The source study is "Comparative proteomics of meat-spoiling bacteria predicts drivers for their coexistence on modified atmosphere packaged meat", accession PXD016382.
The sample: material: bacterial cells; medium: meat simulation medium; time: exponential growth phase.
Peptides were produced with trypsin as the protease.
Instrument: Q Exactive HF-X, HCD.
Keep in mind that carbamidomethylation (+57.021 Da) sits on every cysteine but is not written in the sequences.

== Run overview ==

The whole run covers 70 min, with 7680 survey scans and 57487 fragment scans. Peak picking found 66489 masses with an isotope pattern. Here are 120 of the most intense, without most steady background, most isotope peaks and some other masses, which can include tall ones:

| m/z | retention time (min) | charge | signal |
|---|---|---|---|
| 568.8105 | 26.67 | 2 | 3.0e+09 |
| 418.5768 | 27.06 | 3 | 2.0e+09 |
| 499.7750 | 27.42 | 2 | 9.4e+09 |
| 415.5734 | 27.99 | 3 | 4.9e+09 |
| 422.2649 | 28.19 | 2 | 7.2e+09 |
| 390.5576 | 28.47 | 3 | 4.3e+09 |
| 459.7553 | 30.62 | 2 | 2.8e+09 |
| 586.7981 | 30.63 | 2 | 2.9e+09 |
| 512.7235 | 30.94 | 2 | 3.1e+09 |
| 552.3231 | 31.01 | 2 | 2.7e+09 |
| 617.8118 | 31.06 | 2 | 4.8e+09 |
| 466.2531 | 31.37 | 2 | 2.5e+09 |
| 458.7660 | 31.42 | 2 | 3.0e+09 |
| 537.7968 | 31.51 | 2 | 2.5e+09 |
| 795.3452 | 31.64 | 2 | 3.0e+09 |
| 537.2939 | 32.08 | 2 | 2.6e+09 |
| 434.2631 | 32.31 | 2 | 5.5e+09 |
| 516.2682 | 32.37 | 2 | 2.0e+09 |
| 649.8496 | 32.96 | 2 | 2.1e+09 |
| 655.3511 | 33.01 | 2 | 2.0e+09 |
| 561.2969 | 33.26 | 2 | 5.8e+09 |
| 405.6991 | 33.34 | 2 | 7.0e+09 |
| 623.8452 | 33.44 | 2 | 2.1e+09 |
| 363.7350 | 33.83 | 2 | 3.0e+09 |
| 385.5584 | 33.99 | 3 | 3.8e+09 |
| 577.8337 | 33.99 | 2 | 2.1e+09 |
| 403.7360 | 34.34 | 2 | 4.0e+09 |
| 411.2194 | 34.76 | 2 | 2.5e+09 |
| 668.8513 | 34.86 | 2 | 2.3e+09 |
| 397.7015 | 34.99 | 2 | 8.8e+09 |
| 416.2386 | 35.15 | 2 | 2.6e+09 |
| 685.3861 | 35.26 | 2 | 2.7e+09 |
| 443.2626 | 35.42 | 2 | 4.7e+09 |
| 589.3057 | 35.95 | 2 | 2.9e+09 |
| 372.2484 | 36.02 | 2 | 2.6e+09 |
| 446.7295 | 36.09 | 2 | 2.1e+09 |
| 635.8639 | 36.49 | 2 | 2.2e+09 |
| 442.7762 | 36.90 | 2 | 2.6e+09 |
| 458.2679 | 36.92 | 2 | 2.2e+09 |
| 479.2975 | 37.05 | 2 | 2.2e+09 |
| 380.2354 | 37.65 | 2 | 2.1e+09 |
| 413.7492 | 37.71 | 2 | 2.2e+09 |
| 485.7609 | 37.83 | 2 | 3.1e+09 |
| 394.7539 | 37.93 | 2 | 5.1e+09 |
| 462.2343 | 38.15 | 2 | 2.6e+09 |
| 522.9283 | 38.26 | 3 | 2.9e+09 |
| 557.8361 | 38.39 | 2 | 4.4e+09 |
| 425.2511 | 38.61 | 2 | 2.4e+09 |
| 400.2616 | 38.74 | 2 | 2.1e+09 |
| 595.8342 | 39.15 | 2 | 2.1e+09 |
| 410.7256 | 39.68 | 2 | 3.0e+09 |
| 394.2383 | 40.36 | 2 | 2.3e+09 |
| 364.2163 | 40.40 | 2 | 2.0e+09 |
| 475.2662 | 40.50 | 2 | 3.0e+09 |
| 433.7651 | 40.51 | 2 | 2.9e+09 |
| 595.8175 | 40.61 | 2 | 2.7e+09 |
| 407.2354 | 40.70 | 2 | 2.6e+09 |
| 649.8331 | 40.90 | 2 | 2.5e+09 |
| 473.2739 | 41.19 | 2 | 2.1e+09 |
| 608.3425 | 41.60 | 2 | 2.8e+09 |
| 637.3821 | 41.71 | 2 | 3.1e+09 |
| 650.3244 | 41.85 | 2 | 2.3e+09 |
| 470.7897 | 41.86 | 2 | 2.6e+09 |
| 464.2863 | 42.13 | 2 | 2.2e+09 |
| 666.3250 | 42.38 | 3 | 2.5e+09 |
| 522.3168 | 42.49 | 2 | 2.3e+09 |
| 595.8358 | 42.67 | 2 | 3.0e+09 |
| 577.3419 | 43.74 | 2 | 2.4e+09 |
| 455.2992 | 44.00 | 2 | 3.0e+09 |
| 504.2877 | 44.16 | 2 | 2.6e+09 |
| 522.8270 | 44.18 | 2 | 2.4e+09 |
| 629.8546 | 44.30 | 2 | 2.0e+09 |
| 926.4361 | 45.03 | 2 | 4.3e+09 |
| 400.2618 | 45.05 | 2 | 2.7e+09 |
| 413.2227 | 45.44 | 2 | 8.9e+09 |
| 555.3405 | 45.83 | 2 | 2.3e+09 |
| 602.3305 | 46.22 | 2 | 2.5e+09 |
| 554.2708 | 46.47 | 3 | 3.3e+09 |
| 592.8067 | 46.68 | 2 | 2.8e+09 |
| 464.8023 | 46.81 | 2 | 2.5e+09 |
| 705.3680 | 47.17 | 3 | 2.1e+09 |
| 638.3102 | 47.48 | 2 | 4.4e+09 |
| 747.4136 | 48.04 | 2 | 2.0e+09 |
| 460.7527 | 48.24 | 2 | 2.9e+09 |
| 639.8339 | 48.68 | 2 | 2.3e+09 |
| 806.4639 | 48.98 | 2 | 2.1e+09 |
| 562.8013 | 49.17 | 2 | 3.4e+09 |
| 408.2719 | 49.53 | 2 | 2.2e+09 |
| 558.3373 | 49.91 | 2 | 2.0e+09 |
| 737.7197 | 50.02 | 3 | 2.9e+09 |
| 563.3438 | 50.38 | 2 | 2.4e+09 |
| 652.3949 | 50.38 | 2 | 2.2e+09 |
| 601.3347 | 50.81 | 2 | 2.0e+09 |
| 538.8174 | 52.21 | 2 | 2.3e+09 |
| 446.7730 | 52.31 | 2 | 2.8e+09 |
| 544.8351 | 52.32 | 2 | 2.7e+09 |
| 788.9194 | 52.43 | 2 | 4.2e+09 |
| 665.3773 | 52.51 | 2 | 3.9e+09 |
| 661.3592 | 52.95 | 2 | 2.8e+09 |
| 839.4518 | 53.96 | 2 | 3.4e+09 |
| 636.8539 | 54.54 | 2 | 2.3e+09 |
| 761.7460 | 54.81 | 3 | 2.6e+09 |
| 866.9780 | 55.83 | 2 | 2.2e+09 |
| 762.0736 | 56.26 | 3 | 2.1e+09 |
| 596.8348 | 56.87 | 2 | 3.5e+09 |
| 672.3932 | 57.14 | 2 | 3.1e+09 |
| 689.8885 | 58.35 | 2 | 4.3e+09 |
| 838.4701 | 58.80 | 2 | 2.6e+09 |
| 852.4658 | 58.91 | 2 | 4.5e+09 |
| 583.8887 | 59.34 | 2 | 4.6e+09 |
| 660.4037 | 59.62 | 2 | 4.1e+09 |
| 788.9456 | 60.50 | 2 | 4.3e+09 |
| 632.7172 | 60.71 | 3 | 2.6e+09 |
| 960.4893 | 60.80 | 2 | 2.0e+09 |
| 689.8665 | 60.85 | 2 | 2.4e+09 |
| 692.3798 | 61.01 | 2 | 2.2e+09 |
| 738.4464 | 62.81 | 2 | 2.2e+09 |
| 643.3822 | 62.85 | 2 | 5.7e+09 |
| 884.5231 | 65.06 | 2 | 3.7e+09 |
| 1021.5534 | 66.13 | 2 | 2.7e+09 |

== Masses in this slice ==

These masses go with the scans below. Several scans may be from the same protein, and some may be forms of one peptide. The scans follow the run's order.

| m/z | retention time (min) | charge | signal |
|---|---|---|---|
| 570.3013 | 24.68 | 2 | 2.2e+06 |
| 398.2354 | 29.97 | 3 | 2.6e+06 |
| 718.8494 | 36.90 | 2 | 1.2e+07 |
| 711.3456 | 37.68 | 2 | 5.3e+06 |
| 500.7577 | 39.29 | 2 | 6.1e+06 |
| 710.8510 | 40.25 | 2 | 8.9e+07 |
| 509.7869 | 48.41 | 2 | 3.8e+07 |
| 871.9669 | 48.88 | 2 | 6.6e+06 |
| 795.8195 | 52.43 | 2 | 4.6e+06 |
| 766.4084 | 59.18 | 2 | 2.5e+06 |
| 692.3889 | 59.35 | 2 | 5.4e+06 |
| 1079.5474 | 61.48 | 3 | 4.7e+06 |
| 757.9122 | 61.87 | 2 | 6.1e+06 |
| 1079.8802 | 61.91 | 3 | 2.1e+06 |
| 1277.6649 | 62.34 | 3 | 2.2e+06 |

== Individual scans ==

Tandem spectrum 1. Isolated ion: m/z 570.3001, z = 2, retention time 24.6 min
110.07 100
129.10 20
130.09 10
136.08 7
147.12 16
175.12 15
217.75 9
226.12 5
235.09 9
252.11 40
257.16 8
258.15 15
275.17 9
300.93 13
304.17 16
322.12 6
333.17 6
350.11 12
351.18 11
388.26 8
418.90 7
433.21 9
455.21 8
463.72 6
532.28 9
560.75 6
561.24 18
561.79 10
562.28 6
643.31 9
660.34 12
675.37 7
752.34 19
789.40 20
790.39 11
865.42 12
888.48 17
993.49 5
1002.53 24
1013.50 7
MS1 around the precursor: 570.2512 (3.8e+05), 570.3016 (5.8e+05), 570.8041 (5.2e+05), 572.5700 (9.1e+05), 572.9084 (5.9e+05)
Peak annotations: {"y1": 147.12, "y2": 275.17, "y3": 388.26, "y6": 675.37, "y8": 888.48, "y9": 1002.53, "b2": 252.11, "b3": 351.18, "b7": 752.34, "b8": 865.42, "b9": 993.49, "y1-H2O": 129.10, "y1-NH3": 130.09, "y2-H2O": 257.16, "y2-NH3": 258.15, "b2-NH3": 235.09, "b3-H2O": 333.17, "parent-NH3++": 561.79, "H immonium": 110.07}
Best hit: HNVNASELQK (secure, 99%)
Source protein: LysM domain-containing protein (CNY62_11340, A0A1D2LCL3)

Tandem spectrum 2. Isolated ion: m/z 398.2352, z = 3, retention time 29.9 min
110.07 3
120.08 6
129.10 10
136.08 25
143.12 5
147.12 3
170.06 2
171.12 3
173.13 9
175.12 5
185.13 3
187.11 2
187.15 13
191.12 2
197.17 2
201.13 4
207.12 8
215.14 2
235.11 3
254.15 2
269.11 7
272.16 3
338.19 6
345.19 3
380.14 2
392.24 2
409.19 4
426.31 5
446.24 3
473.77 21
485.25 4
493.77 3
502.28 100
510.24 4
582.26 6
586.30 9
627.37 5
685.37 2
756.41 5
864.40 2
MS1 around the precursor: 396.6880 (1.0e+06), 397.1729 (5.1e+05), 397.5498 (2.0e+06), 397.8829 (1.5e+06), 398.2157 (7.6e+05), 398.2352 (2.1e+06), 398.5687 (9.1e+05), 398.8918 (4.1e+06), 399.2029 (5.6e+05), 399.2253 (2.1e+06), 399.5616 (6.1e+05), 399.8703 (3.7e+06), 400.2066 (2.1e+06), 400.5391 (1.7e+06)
Peak annotations: {"y3": 409.19, "y4": 510.24, "b4": 426.31, "y3-CH4SO": 345.19, "y4-CH4SO": 446.24}
Best hit: KIIAVGTTSM[+15.9949]R (probable, 90%)
Source protein: S-adenosylmethionine:tRNA ribosyltransferase-isomerase (queA, A0A1D2KIQ1)

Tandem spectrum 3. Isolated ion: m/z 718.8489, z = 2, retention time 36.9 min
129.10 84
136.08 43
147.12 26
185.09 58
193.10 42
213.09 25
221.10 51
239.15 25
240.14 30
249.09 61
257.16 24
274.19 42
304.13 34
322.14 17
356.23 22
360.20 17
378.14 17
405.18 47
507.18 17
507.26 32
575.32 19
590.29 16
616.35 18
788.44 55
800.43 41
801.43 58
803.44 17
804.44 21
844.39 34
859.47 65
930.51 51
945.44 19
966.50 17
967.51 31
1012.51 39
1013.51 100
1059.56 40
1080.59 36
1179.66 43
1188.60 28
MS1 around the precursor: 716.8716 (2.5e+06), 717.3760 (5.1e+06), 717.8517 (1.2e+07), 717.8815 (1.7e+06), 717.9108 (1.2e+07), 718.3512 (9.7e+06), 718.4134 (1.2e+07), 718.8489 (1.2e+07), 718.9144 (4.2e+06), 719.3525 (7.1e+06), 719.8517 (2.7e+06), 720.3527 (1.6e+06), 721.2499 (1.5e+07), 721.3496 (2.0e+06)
Peak annotations: {"y2": 274.19, "y5": 616.35, "y7": 788.44, "y8": 859.47, "y9": 930.51, "y10": 1059.56, "y11": 1188.60, "b2": 249.09, "b3": 378.14, "b4": 507.18, "y2-NH3": 257.16, "b2-CH4SO": 185.09, "a2": 221.10}
Best hit: M[+15.9949]TEEAAATLNDVR (secure, 99%)
Source protein: S-adenosylmethionine:tRNA ribosyltransferase-isomerase (queA, A0A1D2KIQ1)

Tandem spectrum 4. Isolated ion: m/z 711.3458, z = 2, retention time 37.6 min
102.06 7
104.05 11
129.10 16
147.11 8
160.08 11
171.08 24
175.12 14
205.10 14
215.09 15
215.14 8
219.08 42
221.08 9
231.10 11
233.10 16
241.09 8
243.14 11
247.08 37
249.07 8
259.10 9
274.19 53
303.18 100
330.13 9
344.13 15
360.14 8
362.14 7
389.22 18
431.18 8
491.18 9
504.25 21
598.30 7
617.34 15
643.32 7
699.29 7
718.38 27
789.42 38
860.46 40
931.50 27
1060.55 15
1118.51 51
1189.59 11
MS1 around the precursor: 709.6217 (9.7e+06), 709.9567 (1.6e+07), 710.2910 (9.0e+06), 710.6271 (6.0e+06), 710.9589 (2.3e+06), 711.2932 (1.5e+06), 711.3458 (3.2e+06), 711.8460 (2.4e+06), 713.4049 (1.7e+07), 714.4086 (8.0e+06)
Peak annotations: {"y1": 175.12, "y2": 274.19, "y3": 389.22, "y4": 504.25, "y5": 617.34, "y6": 718.38, "y7": 789.42, "y8": 860.46, "y9": 931.50, "y10": 1060.55, "y11": 1189.59, "b2": 233.10, "b3": 362.14, "b4": 491.18, "b2-H2O": 215.09, "b3-H2O": 344.13, "a2": 205.10, "internal TL": 215.14, "internal TE": 231.10, "internal EE-H2O": 241.09, "internal EE": 259.10, "internal EEA": 330.13, "internal TEE": 360.14, "internal TEEA": 431.18, "E immonium": 102.06, "M immonium": 104.05}
Best hit: MTEEAAATLN[+0.9840]DVR (secure, 99%)
Source protein: S-adenosylmethionine:tRNA ribosyltransferase-isomerase (queA, A0A1D2KIQ1)

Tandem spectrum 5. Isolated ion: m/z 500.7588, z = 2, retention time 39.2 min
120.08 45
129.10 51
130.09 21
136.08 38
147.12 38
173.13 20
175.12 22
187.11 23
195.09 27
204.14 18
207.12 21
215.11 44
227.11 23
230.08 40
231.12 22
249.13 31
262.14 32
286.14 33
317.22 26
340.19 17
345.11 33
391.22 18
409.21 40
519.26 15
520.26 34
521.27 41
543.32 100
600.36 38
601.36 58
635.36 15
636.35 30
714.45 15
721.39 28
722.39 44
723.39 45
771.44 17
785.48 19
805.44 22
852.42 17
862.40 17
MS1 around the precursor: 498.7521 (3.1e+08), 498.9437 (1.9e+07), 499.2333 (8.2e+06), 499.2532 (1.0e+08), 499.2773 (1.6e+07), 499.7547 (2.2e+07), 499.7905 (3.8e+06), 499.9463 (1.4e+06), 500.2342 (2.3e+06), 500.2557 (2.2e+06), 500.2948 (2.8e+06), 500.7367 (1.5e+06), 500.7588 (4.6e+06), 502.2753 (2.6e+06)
Peak annotations: {"y1": 147.12, "y2": 204.14, "y3": 317.22, "y5": 543.32, "y7": 771.44, "b2": 230.08, "b3": 345.11, "y1-H2O": 129.10, "y1-NH3": 130.09, "y2-NH3": 187.11, "internal IPE": 340.19}
Best hit: NDDIPEIGK (secure, 99%)
Source protein: Inosose dehydratase (iolE, A0A1D2KW87)

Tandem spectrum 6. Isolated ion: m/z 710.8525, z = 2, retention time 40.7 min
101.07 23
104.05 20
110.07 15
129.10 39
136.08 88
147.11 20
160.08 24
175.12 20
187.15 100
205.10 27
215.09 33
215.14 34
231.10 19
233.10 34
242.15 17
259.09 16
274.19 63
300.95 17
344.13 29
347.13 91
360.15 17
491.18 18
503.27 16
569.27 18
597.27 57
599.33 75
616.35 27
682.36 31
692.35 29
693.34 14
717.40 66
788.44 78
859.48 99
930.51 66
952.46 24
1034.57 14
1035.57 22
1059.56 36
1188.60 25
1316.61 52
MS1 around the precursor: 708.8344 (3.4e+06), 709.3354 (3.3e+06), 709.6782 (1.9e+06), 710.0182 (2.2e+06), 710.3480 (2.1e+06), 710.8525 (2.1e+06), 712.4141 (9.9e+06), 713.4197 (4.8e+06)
Against scan 4, this peptide measures about 0.99 Da lighter. The peaks in common include scan 4's b2, b4, y1 and y2. Shifted by that mass: that scan's y4 to 503.27, y5 to 616.35, y6 to 717.40, y7 to 788.44, y8 to 859.48.
Peak annotations: {"y1": 175.12, "y2": 274.19, "y4": 503.27, "y5": 616.35, "y6": 717.40, "y7": 788.44, "y8": 859.48, "y9": 930.51, "y10": 1059.56, "y11": 1188.60, "b2": 233.10, "b4": 491.18, "y5-NH3": 599.33, "b2-H2O": 215.09, "b3-H2O": 344.13, "a2": 205.10, "internal TL-CO": 187.15, "internal TL": 215.14, "internal TE": 231.10, "internal EE": 259.09, "internal TEE": 360.15, "M immonium": 104.05}
Best hit: MTEEAAATLNDVR (secure, 99%)
Source protein: S-adenosylmethionine:tRNA ribosyltransferase-isomerase (queA, A0A1D2KIQ1)

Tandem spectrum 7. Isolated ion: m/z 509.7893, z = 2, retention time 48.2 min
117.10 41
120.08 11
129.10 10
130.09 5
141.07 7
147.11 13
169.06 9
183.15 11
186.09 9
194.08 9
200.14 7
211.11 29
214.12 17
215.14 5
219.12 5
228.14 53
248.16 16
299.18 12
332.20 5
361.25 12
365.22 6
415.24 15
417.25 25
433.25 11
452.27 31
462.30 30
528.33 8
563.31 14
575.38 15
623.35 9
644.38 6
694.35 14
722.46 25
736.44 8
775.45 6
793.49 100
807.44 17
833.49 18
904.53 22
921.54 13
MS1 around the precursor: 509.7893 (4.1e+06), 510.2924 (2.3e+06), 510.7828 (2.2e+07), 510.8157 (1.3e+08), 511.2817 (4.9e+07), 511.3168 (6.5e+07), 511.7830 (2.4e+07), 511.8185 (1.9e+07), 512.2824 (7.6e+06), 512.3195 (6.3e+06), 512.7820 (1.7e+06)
Peak annotations: {"y1": 147.11, "y5": 623.35, "y6": 736.44, "y7": 833.49, "y7++": 417.25, "b2": 186.09, "y1-H2O": 129.10, "y1-NH3": 130.09, "b2-NH3": 169.06}
Best hit: ANPLEYALK (probable, 90%)
Source protein: Inosose dehydratase (iolE, A0A1D2KW87)

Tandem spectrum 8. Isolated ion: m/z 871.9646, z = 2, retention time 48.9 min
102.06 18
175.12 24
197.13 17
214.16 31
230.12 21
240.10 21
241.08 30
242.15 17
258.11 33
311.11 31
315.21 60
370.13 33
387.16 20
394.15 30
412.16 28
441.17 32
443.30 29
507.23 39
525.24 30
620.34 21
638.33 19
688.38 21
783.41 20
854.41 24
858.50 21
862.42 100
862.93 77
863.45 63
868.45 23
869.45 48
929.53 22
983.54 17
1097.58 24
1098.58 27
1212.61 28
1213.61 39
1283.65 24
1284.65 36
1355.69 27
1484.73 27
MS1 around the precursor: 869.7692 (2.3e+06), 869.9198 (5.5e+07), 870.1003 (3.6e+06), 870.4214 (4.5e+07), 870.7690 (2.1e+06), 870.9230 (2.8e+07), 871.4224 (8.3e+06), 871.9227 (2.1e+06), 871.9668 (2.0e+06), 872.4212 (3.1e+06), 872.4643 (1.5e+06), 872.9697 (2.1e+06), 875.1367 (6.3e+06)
Peak annotations: {"y3": 315.21, "y4": 443.30, "b2": 242.15, "y12-NH3": 1355.69, "y13-NH3": 1484.73, "a2": 214.16, "parent-H2O++": 862.93, "parent-NH3++": 863.45}
Best hit: QLEGDEWETLVKPAK (uncertain, 60%)
Source protein: S-adenosylmethionine:tRNA ribosyltransferase-isomerase (queA, A0A1D2KIQ1), if the peptide is right

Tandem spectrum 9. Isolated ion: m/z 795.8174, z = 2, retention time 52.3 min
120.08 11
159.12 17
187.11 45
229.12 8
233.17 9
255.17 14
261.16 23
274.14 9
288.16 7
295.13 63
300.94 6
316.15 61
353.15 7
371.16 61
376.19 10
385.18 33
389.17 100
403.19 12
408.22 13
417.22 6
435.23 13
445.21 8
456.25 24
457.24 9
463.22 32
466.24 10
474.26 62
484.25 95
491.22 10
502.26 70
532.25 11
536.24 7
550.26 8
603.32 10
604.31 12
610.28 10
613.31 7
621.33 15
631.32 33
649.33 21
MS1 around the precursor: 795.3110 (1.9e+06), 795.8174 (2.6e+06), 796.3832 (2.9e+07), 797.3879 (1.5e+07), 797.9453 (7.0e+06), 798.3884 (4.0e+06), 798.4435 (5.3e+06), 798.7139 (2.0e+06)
Peak annotations: none made
Best hit: unassigned

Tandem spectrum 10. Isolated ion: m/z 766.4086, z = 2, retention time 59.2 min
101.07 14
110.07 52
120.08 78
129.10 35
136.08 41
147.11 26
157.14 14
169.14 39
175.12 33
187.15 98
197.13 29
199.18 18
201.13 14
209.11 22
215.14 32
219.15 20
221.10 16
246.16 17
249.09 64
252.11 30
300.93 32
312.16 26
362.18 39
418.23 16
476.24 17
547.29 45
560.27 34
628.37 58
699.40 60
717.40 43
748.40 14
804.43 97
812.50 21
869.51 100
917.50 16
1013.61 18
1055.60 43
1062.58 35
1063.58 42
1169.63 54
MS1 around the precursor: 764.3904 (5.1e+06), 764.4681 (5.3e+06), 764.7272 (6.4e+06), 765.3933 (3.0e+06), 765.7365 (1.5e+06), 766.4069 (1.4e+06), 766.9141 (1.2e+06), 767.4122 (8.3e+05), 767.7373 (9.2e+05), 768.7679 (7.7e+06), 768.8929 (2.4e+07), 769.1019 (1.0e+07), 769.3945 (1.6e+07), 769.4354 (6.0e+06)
Peak annotations: {"y1": 175.12, "y3": 418.23, "y5": 628.37, "y6": 699.40, "y8": 869.51, "y9": 1055.60, "y10": 1169.63, "b2": 249.09, "b3": 362.18, "a2": 221.10}
Best hit: M[+15.9949]TINWGIAPIGWR at M+1 (secure, 99%)
Source protein: Inosose dehydratase (iolE, A0A1D2KW87)

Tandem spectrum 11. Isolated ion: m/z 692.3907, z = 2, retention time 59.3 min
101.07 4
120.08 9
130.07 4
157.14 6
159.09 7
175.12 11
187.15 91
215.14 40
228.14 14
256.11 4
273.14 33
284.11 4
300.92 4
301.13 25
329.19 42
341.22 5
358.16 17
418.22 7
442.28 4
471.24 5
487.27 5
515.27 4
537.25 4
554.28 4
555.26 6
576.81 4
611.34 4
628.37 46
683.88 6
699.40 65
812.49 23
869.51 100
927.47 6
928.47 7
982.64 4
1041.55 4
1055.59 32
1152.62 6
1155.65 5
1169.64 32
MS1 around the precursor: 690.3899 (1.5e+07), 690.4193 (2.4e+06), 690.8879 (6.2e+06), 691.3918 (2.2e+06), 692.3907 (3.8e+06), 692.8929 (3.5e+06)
Peak annotations: {"y1": 175.12, "y3": 418.22, "y5": 628.37, "y6": 699.40, "y7": 812.49, "y8": 869.51, "y9": 1055.59, "y10": 1169.64, "b2": 215.14, "b3": 329.19, "b4": 515.27, "y5-NH3": 611.34, "y10-NH3": 1152.62, "y10-NH3++": 576.81, "b5-H2O": 554.28, "b5-NH3": 555.26, "a2": 187.15, "a4": 487.27, "parent-NH3++": 683.88, "internal IN": 228.14, "internal NW-CO": 273.14, "internal NW": 301.13, "internal NWG": 358.16, "internal INWG": 471.24, "W immonium": 159.09}
Best hit: TINWGIAPIGWR (secure, 99%)
Source protein: Inosose dehydratase (iolE, A0A1D2KW87)

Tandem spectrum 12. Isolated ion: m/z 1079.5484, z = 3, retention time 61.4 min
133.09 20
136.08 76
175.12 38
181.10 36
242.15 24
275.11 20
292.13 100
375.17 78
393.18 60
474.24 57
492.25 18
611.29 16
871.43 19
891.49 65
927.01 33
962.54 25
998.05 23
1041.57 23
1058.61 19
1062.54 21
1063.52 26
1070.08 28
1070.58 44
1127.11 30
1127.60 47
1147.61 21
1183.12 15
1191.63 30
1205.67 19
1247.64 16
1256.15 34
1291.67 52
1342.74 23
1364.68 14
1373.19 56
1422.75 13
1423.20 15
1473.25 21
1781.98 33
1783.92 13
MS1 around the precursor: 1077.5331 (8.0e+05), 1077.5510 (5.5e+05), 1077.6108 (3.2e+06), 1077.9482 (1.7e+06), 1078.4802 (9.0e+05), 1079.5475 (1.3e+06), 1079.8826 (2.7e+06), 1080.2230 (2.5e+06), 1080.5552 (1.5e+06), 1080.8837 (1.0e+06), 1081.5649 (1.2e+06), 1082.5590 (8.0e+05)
Peak annotations: {"y1": 175.12, "y9": 1058.61, "y10": 1205.67, "y11": 1342.74, "y16": 1781.98, "y16++": 891.49, "y17++": 927.01, "y18++": 962.54, "y19++": 998.05, "y20++": 1041.57, "y21++": 1070.08, "y22++": 1127.11, "y23++": 1191.63, "y24++": 1256.15, "y25++": 1291.67, "y26++": 1373.19, "y28++": 1473.25, "b2": 292.13, "b3": 393.18, "b4": 492.25, "y23-NH3++": 1183.12, "y24-NH3++": 1247.64, "y26-NH3++": 1364.68, "b2-NH3": 275.11, "b3-H2O": 375.17, "b4-H2O": 474.24, "internal AGL": 242.15, "Y immonium": 136.08, "y21++ isotope": 1070.58, "y22++ isotope": 1127.60}
Best hit: YQTVYAEENGSAAAPTAGLHFTNELLEAIR (secure, 99%)
Source protein: S-adenosylmethionine:tRNA ribosyltransferase-isomerase (queA, A0A1D2KIQ1)

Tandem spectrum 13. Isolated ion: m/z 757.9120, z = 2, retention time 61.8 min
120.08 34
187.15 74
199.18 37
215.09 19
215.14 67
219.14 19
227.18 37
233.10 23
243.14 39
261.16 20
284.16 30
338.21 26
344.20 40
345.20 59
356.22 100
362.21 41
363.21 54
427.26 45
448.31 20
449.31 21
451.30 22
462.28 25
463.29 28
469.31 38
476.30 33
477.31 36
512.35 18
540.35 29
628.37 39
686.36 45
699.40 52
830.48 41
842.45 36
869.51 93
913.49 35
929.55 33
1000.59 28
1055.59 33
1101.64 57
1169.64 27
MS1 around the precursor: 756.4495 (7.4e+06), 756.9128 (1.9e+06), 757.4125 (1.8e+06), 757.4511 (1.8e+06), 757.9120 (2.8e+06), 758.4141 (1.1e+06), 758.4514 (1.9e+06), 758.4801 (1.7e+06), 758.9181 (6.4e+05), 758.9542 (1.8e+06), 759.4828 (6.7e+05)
Compared with scan 11, the neutral mass is about 131.04 Da heavier. Recurring here: that scan's y5, y6, y8, y9 and y10.
Peak annotations: {"y5": 628.37, "y6": 699.40, "y8": 869.51, "y9": 1055.59, "y10": 1169.64, "b2": 233.10, "b2-H2O": 215.09}
Best hit: MTINWGIAPIGWR (secure, 99%)
Source protein: Inosose dehydratase (iolE, A0A1D2KW87)
Probably mixed in: ISTITAVTEAILQR (2+), giving y7 830.48, y8 929.55, y9 1000.59, y10 1101.64

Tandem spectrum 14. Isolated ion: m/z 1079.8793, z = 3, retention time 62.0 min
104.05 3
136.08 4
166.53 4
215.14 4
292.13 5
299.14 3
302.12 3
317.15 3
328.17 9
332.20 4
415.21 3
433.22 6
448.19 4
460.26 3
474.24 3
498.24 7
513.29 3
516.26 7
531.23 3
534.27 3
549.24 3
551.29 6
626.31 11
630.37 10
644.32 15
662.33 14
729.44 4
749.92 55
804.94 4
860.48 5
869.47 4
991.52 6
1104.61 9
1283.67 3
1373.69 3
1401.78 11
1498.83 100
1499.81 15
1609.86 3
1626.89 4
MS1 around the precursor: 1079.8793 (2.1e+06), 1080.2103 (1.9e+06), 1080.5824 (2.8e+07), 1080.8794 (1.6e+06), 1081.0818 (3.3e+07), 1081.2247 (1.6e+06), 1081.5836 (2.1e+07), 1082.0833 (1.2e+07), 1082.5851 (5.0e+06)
Peak annotations: none made
Best hit: no confident match

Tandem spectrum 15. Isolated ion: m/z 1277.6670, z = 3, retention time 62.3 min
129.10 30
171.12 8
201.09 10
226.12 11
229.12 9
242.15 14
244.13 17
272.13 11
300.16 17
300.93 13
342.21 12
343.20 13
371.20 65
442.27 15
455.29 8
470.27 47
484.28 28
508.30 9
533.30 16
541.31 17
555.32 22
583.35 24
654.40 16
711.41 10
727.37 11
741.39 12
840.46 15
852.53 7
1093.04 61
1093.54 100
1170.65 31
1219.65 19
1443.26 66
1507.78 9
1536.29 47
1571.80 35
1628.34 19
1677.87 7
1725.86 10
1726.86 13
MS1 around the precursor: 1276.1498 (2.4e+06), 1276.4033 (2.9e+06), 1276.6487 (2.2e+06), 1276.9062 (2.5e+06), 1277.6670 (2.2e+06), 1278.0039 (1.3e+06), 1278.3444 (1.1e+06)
Peak annotations: none made
Best hit: no confident match

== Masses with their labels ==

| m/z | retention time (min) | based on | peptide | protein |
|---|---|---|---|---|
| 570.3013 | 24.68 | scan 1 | HNVNASELQK | LysM domain-containing protein (A0A1D2LCL3) |
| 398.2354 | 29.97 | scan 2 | KIIAVGTTSM[+15.9949]R | queA |
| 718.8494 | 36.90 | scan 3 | M[+15.9949]TEEAAATLNDVR | queA |
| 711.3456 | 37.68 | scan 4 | MTEEAAATLN[+0.9840]DVR | queA |
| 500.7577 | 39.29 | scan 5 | NDDIPEIGK | iolE |
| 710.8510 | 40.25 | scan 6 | MTEEAAATLNDVR | queA |
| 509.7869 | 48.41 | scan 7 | ANPLEYALK | iolE |
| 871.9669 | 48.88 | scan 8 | QLEGDEWETLVKPAK (uncertain) | queA, if the peptide is right |
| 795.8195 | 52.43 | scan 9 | no label | - |
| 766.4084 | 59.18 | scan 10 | M[+15.9949]TINWGIAPIGWR at M+1 | iolE |
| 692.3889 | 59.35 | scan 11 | TINWGIAPIGWR | iolE |
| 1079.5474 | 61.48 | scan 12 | YQTVYAEENGSAAAPTAGLHFTNELLEAIR | queA |
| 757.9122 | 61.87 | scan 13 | MTINWGIAPIGWR | iolE |
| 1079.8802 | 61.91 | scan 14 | no label | - |
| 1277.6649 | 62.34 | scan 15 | no label | - |

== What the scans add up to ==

- Scans 2, 3, 4, 6 and 12: 3 peptides of S-adenosylmethionine:tRNA ribosyltransferase-isomerase (queA, A0A1D2KIQ1). These scans cover residues 164-193, 231-243 and 248-258 of its 343 residues. Scan 8 may belong here too.
- Scans 5, 7, 10, 11 and 13: 4 peptides of Inosose dehydratase (iolE, A0A1D2KW87). These scans cover residues 1-22 and 273-281 of its 293 residues.